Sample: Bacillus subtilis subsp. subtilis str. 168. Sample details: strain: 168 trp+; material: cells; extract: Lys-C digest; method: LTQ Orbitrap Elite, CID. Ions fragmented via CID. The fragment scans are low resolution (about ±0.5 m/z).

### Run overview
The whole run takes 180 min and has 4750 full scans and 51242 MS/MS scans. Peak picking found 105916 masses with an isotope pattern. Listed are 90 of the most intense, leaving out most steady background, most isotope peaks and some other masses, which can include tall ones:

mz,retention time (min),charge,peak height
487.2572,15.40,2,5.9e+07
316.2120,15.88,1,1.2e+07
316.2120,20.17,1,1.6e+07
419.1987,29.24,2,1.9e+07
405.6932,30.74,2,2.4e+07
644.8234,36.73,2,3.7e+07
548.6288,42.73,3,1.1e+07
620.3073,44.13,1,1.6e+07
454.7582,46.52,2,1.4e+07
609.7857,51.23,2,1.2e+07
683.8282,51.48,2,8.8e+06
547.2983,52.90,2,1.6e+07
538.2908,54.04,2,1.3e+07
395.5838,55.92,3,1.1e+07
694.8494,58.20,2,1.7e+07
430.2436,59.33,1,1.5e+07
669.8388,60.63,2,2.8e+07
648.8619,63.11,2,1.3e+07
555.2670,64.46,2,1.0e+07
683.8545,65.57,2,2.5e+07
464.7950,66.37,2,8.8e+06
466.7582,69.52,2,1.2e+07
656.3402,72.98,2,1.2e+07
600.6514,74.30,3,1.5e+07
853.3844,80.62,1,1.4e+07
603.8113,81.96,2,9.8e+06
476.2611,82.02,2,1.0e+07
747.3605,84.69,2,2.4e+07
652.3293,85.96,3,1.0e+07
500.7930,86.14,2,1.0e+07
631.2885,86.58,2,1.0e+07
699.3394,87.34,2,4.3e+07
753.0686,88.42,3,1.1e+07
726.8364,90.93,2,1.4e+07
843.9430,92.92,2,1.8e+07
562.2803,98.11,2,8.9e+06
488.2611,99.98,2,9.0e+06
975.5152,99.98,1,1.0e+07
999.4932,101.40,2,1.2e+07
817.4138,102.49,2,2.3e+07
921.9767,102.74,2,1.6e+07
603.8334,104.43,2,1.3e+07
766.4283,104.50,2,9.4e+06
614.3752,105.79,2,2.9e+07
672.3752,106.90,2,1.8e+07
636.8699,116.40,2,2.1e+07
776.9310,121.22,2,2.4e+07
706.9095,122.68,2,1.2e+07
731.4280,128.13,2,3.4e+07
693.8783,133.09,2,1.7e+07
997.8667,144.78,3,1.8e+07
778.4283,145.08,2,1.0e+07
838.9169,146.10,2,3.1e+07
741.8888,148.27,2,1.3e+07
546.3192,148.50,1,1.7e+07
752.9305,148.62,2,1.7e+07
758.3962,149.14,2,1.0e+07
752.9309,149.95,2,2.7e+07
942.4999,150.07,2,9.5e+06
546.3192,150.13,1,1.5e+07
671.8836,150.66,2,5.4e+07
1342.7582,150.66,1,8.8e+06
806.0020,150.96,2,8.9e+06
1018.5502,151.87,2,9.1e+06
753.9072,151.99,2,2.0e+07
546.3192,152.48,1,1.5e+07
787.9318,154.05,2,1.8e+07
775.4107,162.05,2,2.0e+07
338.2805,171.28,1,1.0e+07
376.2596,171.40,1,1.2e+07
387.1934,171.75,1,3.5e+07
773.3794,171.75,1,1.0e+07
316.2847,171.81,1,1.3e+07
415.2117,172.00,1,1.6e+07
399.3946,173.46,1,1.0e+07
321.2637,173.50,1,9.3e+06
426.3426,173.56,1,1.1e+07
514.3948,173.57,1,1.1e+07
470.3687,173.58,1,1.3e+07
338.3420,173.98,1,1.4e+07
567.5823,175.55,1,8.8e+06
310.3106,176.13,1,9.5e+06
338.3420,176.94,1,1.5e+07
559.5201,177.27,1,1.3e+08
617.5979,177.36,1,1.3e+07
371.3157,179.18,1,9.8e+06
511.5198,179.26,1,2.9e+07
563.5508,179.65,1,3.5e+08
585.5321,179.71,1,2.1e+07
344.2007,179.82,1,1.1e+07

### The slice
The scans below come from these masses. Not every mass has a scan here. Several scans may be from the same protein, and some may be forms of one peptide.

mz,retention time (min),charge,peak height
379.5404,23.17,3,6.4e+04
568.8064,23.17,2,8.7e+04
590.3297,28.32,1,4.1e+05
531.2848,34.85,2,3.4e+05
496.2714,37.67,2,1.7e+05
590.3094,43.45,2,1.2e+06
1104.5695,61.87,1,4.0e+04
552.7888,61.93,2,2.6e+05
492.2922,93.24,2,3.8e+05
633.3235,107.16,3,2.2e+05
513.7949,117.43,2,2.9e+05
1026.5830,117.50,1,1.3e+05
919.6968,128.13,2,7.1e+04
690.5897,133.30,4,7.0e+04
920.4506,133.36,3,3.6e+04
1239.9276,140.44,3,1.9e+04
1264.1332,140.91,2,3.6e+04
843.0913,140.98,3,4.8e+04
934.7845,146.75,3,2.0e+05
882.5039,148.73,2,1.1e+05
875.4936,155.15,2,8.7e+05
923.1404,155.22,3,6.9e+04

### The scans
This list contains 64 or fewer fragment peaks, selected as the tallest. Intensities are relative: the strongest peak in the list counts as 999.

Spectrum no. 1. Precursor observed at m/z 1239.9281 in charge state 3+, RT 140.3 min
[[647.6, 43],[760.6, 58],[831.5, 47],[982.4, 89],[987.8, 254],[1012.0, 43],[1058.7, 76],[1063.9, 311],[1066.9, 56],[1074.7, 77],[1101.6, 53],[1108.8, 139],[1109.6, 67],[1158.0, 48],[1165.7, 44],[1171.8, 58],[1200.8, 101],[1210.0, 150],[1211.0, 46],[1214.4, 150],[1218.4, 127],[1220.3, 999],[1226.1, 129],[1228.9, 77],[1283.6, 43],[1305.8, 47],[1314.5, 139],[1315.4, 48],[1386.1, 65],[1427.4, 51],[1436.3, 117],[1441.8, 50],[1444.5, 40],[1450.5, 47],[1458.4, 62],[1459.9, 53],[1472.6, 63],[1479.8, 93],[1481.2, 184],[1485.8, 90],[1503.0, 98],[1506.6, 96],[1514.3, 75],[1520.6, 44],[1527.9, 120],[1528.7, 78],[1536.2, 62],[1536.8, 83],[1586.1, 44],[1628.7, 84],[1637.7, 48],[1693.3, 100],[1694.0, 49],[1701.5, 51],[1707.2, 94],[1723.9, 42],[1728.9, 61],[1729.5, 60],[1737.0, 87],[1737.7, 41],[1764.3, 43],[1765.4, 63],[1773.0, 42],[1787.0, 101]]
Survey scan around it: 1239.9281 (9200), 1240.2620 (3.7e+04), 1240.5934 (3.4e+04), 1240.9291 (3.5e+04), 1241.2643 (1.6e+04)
Marked peaks: 1063.9 (y(29)³⁺), 987.8 (y(27)³⁺), 1481.2 (y(27)²⁺), 1210.0 (y(22)²⁺), 1108.8 (y(20)²⁺), 1314.5 (y(24)-H2O²⁺ or b(24)-NH3²⁺), 1200.8 (y(22)-H2O²⁺), 1479.8 (b(27)²⁺), 1737.0 (b(32)²⁺), 1074.7 (y(10)), 1536.2 (b(28)²⁺), 760.6 (y(7)), 1459.9 (y(13)), 1701.5 (b(31)²⁺), 1441.8 (y(13)-H2O), 831.5 (y(8)), 1283.6 (b(12)-NH3)
Assignment: [+43.0058]-QGVSDLDGRTVESDVEALMNVNRDNEALNSEAVK
Confidence: long shot, 30%
From: Surfactin synthase subunit 3 (srfAC, Q08787), if the peptide is right

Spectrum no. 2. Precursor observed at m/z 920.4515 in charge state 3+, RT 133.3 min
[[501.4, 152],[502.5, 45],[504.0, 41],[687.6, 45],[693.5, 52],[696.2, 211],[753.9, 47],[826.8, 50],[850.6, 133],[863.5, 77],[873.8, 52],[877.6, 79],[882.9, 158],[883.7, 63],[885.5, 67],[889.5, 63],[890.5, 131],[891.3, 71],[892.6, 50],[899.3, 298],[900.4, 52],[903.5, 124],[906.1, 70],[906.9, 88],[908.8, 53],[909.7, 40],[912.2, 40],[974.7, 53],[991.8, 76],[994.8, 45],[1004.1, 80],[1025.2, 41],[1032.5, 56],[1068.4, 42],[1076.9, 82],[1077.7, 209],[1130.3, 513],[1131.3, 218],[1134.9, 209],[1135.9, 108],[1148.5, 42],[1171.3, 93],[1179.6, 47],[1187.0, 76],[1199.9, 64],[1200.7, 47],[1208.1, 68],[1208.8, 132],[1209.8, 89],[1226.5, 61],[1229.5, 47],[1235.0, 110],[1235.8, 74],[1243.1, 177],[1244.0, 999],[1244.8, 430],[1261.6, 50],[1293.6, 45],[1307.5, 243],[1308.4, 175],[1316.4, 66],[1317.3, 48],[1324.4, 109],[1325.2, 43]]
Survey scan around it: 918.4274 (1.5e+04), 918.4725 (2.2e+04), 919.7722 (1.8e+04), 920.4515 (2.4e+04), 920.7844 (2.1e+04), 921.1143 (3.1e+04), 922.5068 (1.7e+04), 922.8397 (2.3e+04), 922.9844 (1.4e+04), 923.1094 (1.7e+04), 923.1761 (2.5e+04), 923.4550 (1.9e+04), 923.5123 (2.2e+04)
Marked peaks: 1244.0 (y(20)²⁺), 1130.3 (b(18)²⁺), 1307.5 (b(21)²⁺), 696.2 (y(11)²⁺), 1134.9 (y(18)²⁺), 1243.1 (b(20)²⁺), 882.9 (y(14)²⁺ or y(21)³⁺), 501.4 (y(4)), 850.6 (y(7)), 877.6 (b(14)²⁺), 1208.1 (y(19)²⁺), 502.5 (y(4) isotope), 687.6 (y(6))
Assignment: LC[+57.0215]AFDFIEEEDRLDRYADLIQK
Confidence: near certain, 99%
From: Surfactin synthase subunit 3 (srfAC, Q08787)

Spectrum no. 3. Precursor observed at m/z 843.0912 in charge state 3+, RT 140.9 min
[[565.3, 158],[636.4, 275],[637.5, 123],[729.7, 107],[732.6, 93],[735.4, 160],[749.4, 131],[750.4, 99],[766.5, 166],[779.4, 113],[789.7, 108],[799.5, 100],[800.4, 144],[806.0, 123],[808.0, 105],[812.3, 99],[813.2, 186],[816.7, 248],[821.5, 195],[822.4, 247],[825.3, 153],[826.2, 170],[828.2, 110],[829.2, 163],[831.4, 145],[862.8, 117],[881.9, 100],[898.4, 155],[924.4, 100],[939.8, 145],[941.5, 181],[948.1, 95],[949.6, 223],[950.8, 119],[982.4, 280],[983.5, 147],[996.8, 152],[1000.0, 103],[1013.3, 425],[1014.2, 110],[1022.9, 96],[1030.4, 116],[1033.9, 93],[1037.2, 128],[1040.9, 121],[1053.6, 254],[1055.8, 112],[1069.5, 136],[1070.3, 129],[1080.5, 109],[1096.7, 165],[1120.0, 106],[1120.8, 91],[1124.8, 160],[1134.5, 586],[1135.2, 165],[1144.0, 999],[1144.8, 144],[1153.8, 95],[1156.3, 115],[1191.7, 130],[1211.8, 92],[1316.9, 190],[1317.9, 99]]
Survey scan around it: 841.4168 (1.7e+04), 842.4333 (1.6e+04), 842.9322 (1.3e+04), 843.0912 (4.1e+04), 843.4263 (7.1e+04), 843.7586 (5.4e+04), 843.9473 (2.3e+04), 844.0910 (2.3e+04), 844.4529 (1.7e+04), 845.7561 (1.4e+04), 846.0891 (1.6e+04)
Marked peaks: 1144.0 (y(22)²⁺), 982.4 (b(19)²⁺), 636.4 (y(6)), 1053.6 (y(10)), 949.6 (b(9)), 1316.9 (b(12)), 766.5 (b(15)²⁺), 1096.7 (b(10)), 1124.8 (y(11)), 735.4 (b(7)), 565.3 (y(5)), 996.8 (y(9)), 749.4 (y(7)), 637.5 (y(6) isotope), 950.8 (b(9) isotope), 1055.8 (b(20)²⁺), 1317.9 (b(12) isotope), 1153.8 (b(11))
Assignment: LQPEGPLTLFGYSAGC[+57.0215]SLAFEAAK
Confidence: near certain, 99%
From: Surfactin synthase subunit 3 (srfAC, Q08787)

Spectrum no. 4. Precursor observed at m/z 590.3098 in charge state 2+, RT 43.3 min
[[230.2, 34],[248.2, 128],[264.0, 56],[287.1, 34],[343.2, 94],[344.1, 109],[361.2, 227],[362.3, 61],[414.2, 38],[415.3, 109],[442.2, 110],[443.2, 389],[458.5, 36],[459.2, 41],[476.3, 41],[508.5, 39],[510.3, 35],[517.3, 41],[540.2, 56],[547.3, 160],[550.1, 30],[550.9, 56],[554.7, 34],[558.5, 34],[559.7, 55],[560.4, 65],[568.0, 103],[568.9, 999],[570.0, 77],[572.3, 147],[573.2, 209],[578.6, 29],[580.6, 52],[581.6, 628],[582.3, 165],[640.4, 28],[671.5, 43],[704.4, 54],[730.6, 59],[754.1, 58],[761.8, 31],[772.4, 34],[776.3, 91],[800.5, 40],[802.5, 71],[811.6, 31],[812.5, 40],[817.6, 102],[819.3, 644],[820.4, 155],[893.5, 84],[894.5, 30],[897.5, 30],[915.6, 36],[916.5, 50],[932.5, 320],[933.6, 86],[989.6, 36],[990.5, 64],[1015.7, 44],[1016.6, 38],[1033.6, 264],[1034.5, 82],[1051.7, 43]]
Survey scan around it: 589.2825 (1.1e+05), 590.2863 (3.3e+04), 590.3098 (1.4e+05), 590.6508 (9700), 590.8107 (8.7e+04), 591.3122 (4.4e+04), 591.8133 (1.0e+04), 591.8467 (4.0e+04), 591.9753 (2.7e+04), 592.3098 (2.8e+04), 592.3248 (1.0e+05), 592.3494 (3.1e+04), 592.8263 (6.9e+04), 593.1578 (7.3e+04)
Marked peaks: 819.3 (b(7)), 581.6 (p-H2O²⁺), 932.5 (b(8)), 1033.6 (b(9)), 361.2 (y(3)), 582.3 (p-NH3²⁺), 547.3 (y(5)), 820.4 (b(7) isotope), 248.2 (y(2)), 817.6 (y(7)), 343.2 (y(3)-H2O or y(6)-H2O²⁺), 933.6 (b(8) isotope), 1034.5 (b(9) isotope), 362.3 (y(3) isotope), 704.4 (b(6)), 916.5 (y(8)), 476.3 (y(4)), 800.5 (y(7)-NH3), 230.2 (y(2)-H2O)
Assignment: [+43.0058]-GYVNRADLTK
Confidence: very likely, 90%
From: Surfactin synthase subunit 3 (srfAC, Q08787)

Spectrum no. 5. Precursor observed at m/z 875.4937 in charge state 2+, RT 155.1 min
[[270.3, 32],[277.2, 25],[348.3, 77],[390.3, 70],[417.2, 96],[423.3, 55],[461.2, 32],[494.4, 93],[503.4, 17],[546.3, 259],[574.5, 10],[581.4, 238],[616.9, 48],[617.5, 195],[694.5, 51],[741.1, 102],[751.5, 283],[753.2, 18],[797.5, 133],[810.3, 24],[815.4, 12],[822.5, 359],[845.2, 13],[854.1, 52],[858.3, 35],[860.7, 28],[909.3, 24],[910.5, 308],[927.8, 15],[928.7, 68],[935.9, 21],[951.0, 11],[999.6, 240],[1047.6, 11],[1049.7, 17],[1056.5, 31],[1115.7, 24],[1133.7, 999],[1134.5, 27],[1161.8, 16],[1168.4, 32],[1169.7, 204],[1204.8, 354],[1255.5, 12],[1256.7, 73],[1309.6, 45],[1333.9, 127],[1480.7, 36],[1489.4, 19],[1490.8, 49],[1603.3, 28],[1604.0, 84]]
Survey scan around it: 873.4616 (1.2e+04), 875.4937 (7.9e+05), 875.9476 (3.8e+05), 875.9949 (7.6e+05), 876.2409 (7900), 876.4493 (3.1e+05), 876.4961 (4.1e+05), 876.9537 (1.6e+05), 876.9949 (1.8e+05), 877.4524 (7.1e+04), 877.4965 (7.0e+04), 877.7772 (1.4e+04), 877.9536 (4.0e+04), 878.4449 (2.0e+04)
Marked peaks: 1133.7 (y(11)), 822.5 (y(8)), 1204.8 (y(12)), 910.5 (b(8)-H2O), 751.5 (y(7)), 546.3 (b(4)), 999.6 (b(9)), 581.4 (y(5)), 1169.7 (b(11)), 617.5 (b(5)), 797.5 (b(7)-H2O), 1333.9 (y(13)), 741.1 (y(14)²⁺), 417.2 (b(3)), 494.4 (y(4)), 1604.0 (b(15)), 1256.7 (b(12)), 928.7 (b(8)), 423.3 (y(3)), 694.5 (y(6)), 1490.8 (b(14)), 1309.6 (b(13)-H2O), 1480.7 (y(14)), 270.3 (b(2)), 1056.5 (b(10)), 1115.7 (y(11)-H2O)
Assignment: [+43.0058]-LLFEAPTIAGISAYLK
Confidence: very likely, 90%
From: Surfactin synthase subunit 3 (srfAC, Q08787)

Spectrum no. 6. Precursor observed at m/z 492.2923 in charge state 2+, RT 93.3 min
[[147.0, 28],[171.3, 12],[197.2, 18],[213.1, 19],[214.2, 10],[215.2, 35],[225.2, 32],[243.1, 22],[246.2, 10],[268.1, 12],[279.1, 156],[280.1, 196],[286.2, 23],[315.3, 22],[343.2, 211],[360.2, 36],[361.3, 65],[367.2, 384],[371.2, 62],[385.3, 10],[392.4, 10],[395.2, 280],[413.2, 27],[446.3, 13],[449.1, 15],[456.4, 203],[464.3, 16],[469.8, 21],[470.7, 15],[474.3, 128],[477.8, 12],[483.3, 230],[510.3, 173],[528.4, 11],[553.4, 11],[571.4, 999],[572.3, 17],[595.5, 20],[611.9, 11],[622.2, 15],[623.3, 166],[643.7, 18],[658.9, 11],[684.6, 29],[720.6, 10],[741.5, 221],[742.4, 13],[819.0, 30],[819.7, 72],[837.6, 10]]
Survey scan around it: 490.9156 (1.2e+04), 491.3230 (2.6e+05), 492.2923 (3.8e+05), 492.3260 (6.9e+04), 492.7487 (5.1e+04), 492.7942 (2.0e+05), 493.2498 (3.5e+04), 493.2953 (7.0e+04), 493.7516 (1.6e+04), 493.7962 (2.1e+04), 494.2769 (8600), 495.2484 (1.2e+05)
Marked peaks: 571.4 (y(5)), 395.2 (b(4)-H2O), 483.3 (p-H2O²⁺), 741.5 (y(7)), 343.2 (y(3)), 456.4 (y(4)), 510.3 (b(5)-H2O), 623.3 (b(6)-H2O), 371.2 (y(7)²⁺), 215.2 (a(2)), 225.2 (b(2)-H2O), 684.6 (y(6)), 147.0 (y(1)), 413.2 (b(4)), 286.2 (y(5)²⁺), 243.1 (b(2)), 572.3 (y(5) isotope), 742.4 (y(7) isotope)
Assignment: ELGIDLPVK
Confidence: near certain, 99%
From: Surfactin synthase subunit 3 (srfAC, Q08787)

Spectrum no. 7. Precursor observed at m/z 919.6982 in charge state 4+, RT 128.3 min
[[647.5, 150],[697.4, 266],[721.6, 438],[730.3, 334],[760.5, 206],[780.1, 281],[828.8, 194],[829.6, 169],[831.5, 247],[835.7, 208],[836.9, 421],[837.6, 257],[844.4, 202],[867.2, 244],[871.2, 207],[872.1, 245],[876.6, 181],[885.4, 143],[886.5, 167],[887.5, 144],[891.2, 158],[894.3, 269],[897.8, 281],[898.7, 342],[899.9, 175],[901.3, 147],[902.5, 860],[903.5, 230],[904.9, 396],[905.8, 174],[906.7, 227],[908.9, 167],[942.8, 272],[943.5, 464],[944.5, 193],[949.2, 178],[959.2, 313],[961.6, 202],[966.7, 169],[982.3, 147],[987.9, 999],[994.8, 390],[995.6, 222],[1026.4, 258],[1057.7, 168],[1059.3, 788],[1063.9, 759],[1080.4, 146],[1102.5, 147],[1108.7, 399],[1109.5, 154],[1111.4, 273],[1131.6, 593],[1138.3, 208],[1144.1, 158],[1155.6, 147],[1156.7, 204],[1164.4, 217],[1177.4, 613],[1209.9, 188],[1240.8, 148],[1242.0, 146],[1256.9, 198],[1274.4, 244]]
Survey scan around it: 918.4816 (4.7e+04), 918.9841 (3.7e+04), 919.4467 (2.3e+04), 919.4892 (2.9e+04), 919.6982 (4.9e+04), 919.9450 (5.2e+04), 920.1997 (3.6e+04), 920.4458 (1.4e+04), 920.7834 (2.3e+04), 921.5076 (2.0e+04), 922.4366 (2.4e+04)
Marked peaks: 987.9 (y(27)³⁺), 902.5 (y(16)²⁺), 1059.3 (y(19)²⁺ or b(20)²⁺), 1063.9 (y(29)³⁺), 836.9 (y(15)²⁺), 1108.7 (y(20)²⁺ or b(21)²⁺), 994.8 (y(18)²⁺), 730.3 (b(14)²⁺ or y(13)²⁺), 959.2 (y(17)²⁺), 780.1 (b(15)²⁺ or y(14)²⁺), 831.5 (y(8)), 1274.4 (y(23)²⁺), 760.5 (y(7)), 647.5 (y(6))
Assignment: QGVSDLDGRTVESDVEALMNVNRDNEALNSEAVK via the M+1 peak
Confidence: near certain, 98%
From: Surfactin synthase subunit 3 (srfAC, Q08787)

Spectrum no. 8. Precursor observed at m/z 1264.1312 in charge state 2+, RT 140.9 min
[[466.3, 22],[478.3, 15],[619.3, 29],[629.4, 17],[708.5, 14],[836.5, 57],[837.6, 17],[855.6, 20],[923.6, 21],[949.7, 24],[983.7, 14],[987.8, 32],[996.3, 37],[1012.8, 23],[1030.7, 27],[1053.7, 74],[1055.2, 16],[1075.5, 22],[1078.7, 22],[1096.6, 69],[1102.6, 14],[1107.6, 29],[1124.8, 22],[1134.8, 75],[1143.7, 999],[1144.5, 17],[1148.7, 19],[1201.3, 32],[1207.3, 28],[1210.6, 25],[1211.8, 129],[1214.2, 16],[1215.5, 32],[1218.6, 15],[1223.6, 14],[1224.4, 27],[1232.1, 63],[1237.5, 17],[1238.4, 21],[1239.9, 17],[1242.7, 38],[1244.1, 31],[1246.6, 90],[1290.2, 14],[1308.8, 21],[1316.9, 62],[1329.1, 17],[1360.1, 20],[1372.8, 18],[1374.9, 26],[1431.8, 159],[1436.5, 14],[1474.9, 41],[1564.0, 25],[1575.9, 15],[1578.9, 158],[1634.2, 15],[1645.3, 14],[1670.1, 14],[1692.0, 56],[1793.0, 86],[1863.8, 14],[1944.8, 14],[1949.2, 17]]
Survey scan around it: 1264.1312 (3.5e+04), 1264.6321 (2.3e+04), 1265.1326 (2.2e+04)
The same neutral mass as scan 3, at another charge and at about the same time. Shared peaks include scan 3's b(9), b(12), y(10), y(11) and y(22)²⁺.
Marked peaks: 1143.7 (y(22)²⁺), 1431.8 (y(14)), 1578.9 (y(15)), 1211.8 (y(12)), 1793.0 (y(17)), 1134.8 (y(22)-H2O²⁺), 1053.7 (y(10)), 1316.9 (b(12)), 1474.9 (b(14)), 1030.7 (y(20)²⁺), 1374.9 (y(13)), 949.7 (b(9)), 1124.8 (y(11)), 1078.7 (b(10)-H2O)
Assignment: LQPEGPLTLFGYSAGC[+57.0215]SLAFEAAK
Confidence: near certain, 99%
From: Surfactin synthase subunit 3 (srfAC, Q08787)

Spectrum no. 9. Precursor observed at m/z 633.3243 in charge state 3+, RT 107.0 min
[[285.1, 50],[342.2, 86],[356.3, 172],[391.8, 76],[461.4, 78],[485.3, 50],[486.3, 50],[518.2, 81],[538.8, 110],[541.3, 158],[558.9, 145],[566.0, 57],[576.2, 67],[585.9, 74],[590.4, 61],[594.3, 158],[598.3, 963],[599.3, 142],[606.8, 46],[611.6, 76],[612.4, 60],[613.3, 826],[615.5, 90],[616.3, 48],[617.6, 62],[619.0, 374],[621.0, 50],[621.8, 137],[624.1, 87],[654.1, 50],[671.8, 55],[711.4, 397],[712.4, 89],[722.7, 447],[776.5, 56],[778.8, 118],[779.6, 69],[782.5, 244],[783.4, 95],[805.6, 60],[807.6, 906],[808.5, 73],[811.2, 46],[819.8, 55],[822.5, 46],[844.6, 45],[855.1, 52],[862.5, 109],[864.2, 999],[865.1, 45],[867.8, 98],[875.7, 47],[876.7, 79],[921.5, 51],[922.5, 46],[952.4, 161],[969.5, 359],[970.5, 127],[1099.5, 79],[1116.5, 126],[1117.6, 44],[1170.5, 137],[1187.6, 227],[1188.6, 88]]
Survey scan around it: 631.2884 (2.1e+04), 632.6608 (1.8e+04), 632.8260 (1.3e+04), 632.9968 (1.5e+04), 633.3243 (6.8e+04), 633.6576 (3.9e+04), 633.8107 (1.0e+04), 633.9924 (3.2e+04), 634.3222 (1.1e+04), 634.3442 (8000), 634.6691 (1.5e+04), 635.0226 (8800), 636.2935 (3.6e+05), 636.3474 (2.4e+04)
Marked peaks: 864.2 (y(16)²⁺), 598.3 (y(6)), 807.6 (y(15)²⁺), 722.7 (y(13)²⁺), 711.4 (y(7)), 969.5 (b(8)), 782.5 (y(8)), 1187.6 (b(10)), 356.3 (y(7)²⁺), 952.4 (b(8)-NH3), 541.3 (y(5)), 594.3 (b(10)²⁺), 558.9 (b(9)²⁺), 599.3 (y(6) isotope), 1170.5 (b(10)-NH3), 970.5 (b(8) isotope), 1116.5 (b(9)), 778.8 (y(14)²⁺), 538.8 (y(10)²⁺ or y(15)³⁺), 783.4 (y(8) isotope), 712.4 (y(7) isotope), 1188.6 (b(10) isotope), 342.2 (b(3)), 518.2 (b(14)³⁺), 876.7 (b(16)²⁺), 1099.5 (b(9)-NH3), 391.8 (y(8)²⁺), 776.5 (b(14)²⁺), 285.1 (b(2)), 654.1 (y(12)²⁺), 485.3 (b(8)²⁺), 822.5 (b(7)), 1117.6 (b(9) isotope)
Assignment: [+43.0058]-QIGIHDDFFALGGHSLK
Confidence: very likely, 85%
From: Surfactin synthase subunit 3 (srfAC, Q08787)

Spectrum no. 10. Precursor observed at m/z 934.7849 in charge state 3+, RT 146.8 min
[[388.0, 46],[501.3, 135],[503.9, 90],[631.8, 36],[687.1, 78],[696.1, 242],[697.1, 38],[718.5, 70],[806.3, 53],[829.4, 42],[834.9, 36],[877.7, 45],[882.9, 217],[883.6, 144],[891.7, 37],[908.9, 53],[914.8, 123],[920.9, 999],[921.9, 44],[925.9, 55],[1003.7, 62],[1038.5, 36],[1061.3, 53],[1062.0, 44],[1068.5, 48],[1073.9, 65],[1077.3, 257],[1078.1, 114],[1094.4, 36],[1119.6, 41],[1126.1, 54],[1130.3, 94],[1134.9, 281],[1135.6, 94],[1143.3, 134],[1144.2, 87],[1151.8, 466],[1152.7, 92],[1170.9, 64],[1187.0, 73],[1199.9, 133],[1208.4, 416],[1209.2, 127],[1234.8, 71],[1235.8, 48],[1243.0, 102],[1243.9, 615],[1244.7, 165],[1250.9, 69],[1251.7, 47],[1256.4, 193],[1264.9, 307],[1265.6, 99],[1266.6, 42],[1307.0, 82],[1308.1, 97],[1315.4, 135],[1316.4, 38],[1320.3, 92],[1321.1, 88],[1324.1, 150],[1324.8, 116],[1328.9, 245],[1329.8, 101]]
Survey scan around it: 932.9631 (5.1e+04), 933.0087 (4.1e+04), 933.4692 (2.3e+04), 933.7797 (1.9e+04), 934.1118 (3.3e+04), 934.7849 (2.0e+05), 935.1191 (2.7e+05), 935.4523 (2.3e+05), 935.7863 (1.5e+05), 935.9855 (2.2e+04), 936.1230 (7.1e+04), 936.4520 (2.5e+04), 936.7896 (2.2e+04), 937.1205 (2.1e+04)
Against scan 2, the neutral mass is about 43.00 Da heavier. The peaks in common include scan 2's y(4), y(11)²⁺, y(18)²⁺ and y(20)²⁺. Moved by the same mass, divided by the ion's charge: that scan's b(18)²⁺ to 1151.8, b(20)²⁺ to 1264.9, b(21)²⁺ to 1328.9.
Marked peaks: 1243.9 (y(20)²⁺), 1151.8 (b(18)²⁺), 1208.4 (y(19)²⁺ or b(19)²⁺), 1264.9 (b(20)²⁺), 1134.9 (y(18)²⁺), 1077.3 (y(17)²⁺), 1328.9 (b(21)²⁺), 696.1 (y(11)²⁺), 882.9 (y(14)²⁺ or y(21)³⁺), 1324.1 (y(21)²⁺), 501.3 (y(4)), 503.9 (y(8)²⁺), 718.5 (y(17)³⁺), 1003.7 (y(16)²⁺), 631.8 (y(15)³⁺)
Assignment: [+43.0058]-LC[+57.0215]AFDFIEEEDRLDRYADLIQK
Confidence: likely, 80%
From: Surfactin synthase subunit 3 (srfAC, Q08787), if the peptide is right

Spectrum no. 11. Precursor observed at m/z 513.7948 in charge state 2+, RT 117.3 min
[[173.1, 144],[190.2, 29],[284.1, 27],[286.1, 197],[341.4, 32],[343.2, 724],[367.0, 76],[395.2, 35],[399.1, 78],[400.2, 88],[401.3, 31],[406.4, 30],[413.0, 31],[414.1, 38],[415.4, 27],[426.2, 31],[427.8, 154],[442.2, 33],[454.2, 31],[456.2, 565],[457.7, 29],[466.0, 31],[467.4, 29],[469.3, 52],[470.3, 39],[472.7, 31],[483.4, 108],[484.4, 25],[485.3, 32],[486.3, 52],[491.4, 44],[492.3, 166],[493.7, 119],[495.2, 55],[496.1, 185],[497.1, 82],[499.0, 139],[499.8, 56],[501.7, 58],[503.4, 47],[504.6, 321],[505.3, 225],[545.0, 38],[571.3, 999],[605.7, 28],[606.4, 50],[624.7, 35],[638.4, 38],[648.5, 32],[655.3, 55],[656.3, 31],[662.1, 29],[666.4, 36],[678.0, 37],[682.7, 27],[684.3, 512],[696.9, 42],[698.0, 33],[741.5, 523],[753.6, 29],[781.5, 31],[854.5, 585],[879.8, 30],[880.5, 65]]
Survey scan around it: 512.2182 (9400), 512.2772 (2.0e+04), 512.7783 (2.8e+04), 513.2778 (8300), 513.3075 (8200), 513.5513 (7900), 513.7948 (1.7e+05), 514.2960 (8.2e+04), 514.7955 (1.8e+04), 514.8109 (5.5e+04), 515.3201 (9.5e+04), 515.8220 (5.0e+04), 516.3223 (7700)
Relative to scan 6, this peptide measures about 43.00 Da heavier. Recurring here: that scan's y(5) and y(7). Shifted by that mass: scan 6's b(2) to 286.1.
Marked peaks: 571.3 (y(5)), 343.2 (y(3) or b(3)), 854.5 (y(8)), 456.2 (y(4) or b(4)), 741.5 (y(7)), 684.3 (y(6) or b(6)), 504.6 (p-H2O²⁺), 286.1 (b(2)), 427.8 (y(8)²⁺), 173.1 (b(1)), 880.5 (b(8)), 781.5 (b(7))
Assignment: [+43.0058]-ELGIDLPVK
Confidence: very likely, 90%
From: Surfactin synthase subunit 3 (srfAC, Q08787)

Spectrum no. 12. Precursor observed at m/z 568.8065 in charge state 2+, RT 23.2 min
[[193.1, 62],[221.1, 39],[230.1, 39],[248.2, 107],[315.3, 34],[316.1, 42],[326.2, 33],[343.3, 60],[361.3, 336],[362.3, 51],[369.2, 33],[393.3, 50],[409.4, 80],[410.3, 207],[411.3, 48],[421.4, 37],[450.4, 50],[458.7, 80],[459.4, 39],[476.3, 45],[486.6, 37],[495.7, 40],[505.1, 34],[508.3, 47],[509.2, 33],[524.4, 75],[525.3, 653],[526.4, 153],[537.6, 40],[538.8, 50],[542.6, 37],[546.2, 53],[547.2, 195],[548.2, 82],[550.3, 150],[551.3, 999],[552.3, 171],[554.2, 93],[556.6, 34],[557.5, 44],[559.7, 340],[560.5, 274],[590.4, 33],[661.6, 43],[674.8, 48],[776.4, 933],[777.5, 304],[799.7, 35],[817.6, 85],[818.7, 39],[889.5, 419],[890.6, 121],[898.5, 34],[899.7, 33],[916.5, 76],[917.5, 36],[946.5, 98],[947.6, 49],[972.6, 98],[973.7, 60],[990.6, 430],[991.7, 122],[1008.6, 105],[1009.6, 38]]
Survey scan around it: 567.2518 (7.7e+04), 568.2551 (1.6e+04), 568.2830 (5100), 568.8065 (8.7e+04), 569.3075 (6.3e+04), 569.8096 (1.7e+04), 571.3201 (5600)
Compared with scan 4, the neutral mass is about 43.01 Da lighter. Shared peaks include scan 4's y(2), y(3), y(4), y(7) and y(8). Moved by the same mass: that scan's b(7) to 776.4, b(8) to 889.5, b(9) to 990.6.
Marked peaks: 776.4 (b(7)), 990.6 (b(9)), 889.5 (b(8)), 559.7 (p-H2O²⁺), 361.3 (y(3)), 777.5 (b(7) isotope), 991.7 (b(9) isotope), 890.6 (b(8) isotope), 248.2 (y(2)), 972.6 (b(9)-H2O), 817.6 (y(7)), 409.4 (y(7)²⁺), 916.5 (y(8)), 193.1 (a(2)), 362.3 (y(3) isotope), 476.3 (y(4)), 221.1 (b(2)), 818.7 (y(7) isotope), 917.5 (y(8) isotope), 590.4 (b(5))
Assignment: GYVNRADLTK
Confidence: near certain, 99%
From: Surfactin synthase subunit 3 (srfAC, Q08787)

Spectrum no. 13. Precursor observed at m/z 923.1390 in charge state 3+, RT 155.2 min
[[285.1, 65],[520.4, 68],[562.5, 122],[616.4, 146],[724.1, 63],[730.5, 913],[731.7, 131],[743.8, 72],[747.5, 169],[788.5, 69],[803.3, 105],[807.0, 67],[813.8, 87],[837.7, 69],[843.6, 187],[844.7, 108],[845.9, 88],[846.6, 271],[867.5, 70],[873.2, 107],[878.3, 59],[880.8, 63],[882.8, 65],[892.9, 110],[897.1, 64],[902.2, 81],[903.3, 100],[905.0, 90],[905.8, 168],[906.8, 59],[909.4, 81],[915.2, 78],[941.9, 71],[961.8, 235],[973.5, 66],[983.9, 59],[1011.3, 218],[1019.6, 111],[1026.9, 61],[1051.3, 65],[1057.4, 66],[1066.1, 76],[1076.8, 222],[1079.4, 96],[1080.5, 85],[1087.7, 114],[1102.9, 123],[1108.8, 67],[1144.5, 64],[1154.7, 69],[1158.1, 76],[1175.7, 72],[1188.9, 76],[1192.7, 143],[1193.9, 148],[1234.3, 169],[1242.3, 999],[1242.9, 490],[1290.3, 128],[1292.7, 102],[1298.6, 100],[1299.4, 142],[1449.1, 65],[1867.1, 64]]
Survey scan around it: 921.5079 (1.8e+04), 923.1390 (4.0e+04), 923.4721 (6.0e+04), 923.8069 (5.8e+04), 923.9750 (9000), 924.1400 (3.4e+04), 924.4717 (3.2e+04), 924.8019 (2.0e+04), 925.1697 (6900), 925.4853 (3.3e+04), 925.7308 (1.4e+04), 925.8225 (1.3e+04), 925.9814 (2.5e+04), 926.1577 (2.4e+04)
Marked peaks: 1242.3 (y(22)²⁺), 730.5 (y(7)), 846.6 (b(7)), 961.8 (y(17)²⁺), 1076.8 (y(19)²⁺), 1011.3 (y(18)²⁺), 843.6 (y(8)), 747.5 (b(6)), 1193.9 (y(21)²⁺), 616.4 (b(5)), 731.7 (y(7) isotope), 1087.7 (y(10)), 1019.6 (b(17)²⁺), 844.7 (y(8) isotope), 1298.6 (y(23)²⁺), 1158.1 (y(20)²⁺), 1154.7 (b(10)-H2O), 520.4 (y(5))
Assignment: [+43.0058]-QLPAYMVPQTFTFLDELPLTTNGK
Confidence: toss-up, 45%
Other possibilities: [+43.0058]-QLPAYMVPQTFTFLDEIPLTTNGK [toss-up, 45%]
From: Surfactin synthase subunit 3 (srfAC, Q08787)

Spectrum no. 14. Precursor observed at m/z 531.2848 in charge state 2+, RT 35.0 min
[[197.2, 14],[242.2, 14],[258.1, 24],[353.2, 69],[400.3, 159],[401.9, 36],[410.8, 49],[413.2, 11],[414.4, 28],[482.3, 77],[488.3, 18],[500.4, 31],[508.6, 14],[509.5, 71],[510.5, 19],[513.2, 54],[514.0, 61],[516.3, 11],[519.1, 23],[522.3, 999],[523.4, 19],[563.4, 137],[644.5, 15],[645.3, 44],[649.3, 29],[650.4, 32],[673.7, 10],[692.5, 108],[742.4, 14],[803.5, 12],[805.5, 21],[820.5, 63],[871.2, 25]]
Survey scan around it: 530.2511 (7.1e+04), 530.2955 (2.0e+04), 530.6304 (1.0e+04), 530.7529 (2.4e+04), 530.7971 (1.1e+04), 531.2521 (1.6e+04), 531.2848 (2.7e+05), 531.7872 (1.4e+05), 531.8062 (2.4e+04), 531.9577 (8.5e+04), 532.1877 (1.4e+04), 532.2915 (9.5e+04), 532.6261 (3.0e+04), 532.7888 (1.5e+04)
Marked peaks: 522.3 (p-H2O²⁺), 400.3 (y(4)), 563.4 (y(5)), 692.5 (y(6)), 482.3 (b(4)-NH3), 353.2 (b(3)-NH3), 820.5 (y(7)), 410.8 (y(7)²⁺), 645.3 (b(5)-NH3)
Assignment: QLQEYPGVK
Confidence: near certain, 99%
From: Surfactin synthase subunit 3 (srfAC, Q08787)

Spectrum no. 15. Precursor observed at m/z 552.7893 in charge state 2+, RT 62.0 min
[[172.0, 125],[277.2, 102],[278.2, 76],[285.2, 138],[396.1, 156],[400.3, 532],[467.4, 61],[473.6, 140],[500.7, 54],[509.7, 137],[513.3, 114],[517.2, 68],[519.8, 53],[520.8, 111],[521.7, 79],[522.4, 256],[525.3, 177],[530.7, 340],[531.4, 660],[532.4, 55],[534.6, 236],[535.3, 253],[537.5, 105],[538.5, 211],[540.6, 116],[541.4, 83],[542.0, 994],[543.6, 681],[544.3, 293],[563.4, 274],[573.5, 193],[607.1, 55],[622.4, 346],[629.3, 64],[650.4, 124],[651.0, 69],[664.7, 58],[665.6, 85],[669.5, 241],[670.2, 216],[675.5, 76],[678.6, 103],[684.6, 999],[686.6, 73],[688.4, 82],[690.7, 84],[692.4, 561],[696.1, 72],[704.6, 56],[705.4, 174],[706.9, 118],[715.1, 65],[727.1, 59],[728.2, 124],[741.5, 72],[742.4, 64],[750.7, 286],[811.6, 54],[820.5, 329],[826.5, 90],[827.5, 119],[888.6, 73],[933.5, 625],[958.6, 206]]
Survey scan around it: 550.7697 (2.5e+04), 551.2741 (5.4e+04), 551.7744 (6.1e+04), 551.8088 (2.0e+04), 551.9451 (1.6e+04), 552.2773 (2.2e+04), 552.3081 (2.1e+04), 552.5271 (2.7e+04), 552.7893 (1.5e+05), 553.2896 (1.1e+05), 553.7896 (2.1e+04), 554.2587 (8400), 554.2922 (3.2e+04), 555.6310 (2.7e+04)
Against scan 14, the neutral mass is about 43.01 Da heavier. Recurring here: scan 14's y(4), y(5), y(6) and y(7).
Marked peaks: 543.6 (p-H2O²⁺), 933.5 (y(8)), 692.4 (y(6)), 400.3 (y(4)), 820.5 (y(7)), 563.4 (y(5)), 958.6 (b(8)), 525.3 (b(4)-NH3), 705.4 (b(5)), 285.2 (b(2)), 172.0 (b(1)), 688.4 (b(5)-NH3), 675.5 (y(6)-NH3), 467.4 (y(8)²⁺)
Assignment: [+43.0058]-QLQEYPGVK
Confidence: very likely, 90%
From: Surfactin synthase subunit 3 (srfAC, Q08787)

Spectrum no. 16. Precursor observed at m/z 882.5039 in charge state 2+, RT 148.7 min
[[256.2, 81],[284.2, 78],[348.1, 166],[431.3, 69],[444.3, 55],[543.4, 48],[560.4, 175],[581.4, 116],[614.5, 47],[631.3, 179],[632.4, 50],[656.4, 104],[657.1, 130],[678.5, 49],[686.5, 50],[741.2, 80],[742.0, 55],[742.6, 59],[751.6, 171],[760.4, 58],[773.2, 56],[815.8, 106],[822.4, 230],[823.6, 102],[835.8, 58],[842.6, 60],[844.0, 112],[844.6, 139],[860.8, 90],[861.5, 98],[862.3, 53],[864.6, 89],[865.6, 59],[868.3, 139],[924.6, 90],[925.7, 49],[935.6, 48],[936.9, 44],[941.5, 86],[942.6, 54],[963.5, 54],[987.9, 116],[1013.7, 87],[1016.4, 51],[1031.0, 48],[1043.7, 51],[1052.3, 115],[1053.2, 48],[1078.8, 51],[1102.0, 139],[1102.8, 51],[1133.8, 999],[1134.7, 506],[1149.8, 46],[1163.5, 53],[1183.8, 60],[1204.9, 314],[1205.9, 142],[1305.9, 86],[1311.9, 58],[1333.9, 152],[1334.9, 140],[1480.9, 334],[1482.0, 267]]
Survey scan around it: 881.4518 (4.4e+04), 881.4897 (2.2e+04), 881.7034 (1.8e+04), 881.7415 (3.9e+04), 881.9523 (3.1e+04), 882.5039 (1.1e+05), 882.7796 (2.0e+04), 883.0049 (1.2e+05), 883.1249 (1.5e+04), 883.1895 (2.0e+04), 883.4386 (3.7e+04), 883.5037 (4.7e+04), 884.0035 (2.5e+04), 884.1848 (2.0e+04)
Against scan 5, this peptide measures about 14.02 Da heavier. The peaks in common include scan 5's y(5), y(7), y(8), y(11), y(12), y(13), y(14) and y(14)²⁺. Moved by the same mass: that scan's b(2) to 284.2, b(3) to 431.3, b(4) to 560.4, b(5) to 631.3, b(9) to 1013.7.
Marked peaks: 1133.8 (y(11)), 1134.7 (y(11) isotope), 1480.9 (y(14)), 1204.9 (y(12)), 1482.0 (y(14) isotope), 822.4 (y(8)), 631.3 (b(5)), 560.4 (b(4)), 751.6 (y(7)), 1333.9 (y(13)), 1205.9 (y(12) isotope), 1334.9 (y(13) isotope), 581.4 (y(5)), 823.6 (y(8) isotope), 924.6 (b(8)-H2O), 1013.7 (b(9)), 256.2 (a(2)), 741.2 (y(14)²⁺), 284.2 (b(2)), 431.3 (b(3)), 1183.8 (b(11)), 632.4 (b(5) isotope), 925.7 (b(8)-H2O isotope), 935.6 (y(9))
Assignment: [+57.0215]-LLFEAPTIAGISAYLK
Confidence: toss-up, 60%
From: Surfactin synthase subunit 3 (srfAC, Q08787), if the peptide is right

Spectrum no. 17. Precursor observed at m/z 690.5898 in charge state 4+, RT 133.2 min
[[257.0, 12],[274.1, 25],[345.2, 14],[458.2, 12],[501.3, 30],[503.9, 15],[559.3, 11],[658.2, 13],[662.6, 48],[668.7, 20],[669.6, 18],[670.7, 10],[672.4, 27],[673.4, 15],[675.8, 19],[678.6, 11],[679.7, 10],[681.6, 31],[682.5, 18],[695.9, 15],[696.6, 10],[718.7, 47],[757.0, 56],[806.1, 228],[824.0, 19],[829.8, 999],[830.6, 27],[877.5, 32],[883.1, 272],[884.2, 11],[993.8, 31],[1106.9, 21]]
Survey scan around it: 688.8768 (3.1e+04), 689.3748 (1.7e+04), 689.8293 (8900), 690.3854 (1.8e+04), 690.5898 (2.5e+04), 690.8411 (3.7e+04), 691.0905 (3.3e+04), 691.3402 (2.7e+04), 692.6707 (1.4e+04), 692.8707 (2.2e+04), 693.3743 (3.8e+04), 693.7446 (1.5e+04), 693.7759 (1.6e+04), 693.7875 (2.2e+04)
Marked peaks: 829.8 (y(20)³⁺), 806.1 (y(19)³⁺), 757.0 (y(18)³⁺), 718.7 (y(17)³⁺), 877.5 (b(14)²⁺), 501.3 (y(4)), 274.1 (b(2))
Assignment: LC[+57.0215]AFDFIEEEDRLDRYADLIQK
Confidence: very likely, 90%
From: Surfactin synthase subunit 3 (srfAC, Q08787)

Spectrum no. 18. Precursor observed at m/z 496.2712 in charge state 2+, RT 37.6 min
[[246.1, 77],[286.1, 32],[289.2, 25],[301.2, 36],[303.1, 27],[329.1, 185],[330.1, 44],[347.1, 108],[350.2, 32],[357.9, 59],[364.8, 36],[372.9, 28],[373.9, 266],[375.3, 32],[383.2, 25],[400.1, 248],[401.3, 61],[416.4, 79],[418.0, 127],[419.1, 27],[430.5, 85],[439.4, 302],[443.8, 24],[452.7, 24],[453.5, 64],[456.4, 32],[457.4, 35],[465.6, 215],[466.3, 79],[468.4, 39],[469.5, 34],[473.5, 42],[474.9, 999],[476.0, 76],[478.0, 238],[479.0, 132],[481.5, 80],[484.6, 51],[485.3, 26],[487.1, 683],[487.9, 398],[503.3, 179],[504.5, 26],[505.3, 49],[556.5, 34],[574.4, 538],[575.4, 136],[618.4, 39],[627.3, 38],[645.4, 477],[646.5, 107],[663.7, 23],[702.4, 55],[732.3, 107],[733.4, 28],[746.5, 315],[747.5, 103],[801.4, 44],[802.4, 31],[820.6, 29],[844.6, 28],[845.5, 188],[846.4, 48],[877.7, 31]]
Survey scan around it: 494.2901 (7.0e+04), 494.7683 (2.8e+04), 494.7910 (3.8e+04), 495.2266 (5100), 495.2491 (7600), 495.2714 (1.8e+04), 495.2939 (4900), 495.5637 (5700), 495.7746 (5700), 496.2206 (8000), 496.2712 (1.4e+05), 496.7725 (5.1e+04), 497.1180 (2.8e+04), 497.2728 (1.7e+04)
Marked peaks: 487.1 (p-H2O²⁺), 574.4 (y(5)), 645.4 (y(6)), 746.5 (y(7)), 439.4 (y(8)²⁺), 373.9 (y(7)²⁺), 400.1 (b(4)-H2O), 845.5 (b(8)), 329.1 (b(3)-H2O), 503.3 (y(4)), 575.4 (y(5) isotope), 347.1 (b(3)), 646.5 (y(6) isotope), 732.3 (b(7)), 747.5 (y(7) isotope), 416.4 (y(3)), 246.1 (b(2)), 401.3 (b(4)-H2O isotope), 846.4 (b(8) isotope), 556.5 (y(5)-H2O), 733.4 (b(7) isotope), 485.3 (y(4)-H2O)
Assignment: [+43.0058]-AMTAASRIK
Confidence: very likely, 85%
From: Surfactin synthase subunit 3 (srfAC, Q08787)

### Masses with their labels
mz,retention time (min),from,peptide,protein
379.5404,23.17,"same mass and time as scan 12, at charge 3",GYVNRADLTK,srfAC
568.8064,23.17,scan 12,GYVNRADLTK,srfAC
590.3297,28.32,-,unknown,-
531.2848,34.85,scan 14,QLQEYPGVK,srfAC
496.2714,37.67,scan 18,[+43.0058]-AMTAASRIK,srfAC
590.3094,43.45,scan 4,[+43.0058]-GYVNRADLTK,srfAC
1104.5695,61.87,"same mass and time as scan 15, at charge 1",[+43.0058]-QLQEYPGVK,srfAC
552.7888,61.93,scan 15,[+43.0058]-QLQEYPGVK,srfAC
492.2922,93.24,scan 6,ELGIDLPVK,srfAC
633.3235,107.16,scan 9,[+43.0058]-QIGIHDDFFALGGHSLK,srfAC
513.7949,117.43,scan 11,[+43.0058]-ELGIDLPVK,srfAC
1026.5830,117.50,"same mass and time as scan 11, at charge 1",[+43.0058]-ELGIDLPVK,srfAC
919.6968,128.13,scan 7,QGVSDLDGRTVESDVEALMNVNRDNEALNSEAVK via the M+1 peak,srfAC
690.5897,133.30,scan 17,LC[+57.0215]AFDFIEEEDRLDRYADLIQK,srfAC
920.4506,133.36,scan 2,LC[+57.0215]AFDFIEEEDRLDRYADLIQK,srfAC
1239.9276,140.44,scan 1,[+43.0058]-QGVSDLDGRTVESDVEALMNVNRDNEALNSEAVK (only a guess),"srfAC, if the peptide is right"
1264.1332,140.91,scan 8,LQPEGPLTLFGYSAGC[+57.0215]SLAFEAAK,srfAC
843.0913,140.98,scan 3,LQPEGPLTLFGYSAGC[+57.0215]SLAFEAAK,srfAC
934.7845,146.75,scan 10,[+43.0058]-LC[+57.0215]AFDFIEEEDRLDRYADLIQK (uncertain),"srfAC, if the peptide is right"
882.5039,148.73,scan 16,[+57.0215]-LLFEAPTIAGISAYLK (uncertain),"srfAC, if the peptide is right"
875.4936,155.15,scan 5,[+43.0058]-LLFEAPTIAGISAYLK,srfAC
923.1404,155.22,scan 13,[+43.0058]-QLPAYMVPQTFTFLDELPLTTNGK (I or L uncertain),srfAC

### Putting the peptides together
- Scans 2, 3, 4, 5, 6, 7, 8, 9, 11, 12, 13, 14, 15, 17 and 18: 10 peptides of Surfactin synthase subunit 3 (srfAC, Q08787). These scans cover residues 816-825, 879-887, 925-948, 989-1014, 1016-1040, 1086-1131 and 1152-1185 of its 1275 residues. Scans 1, 10 and 16 may belong here too.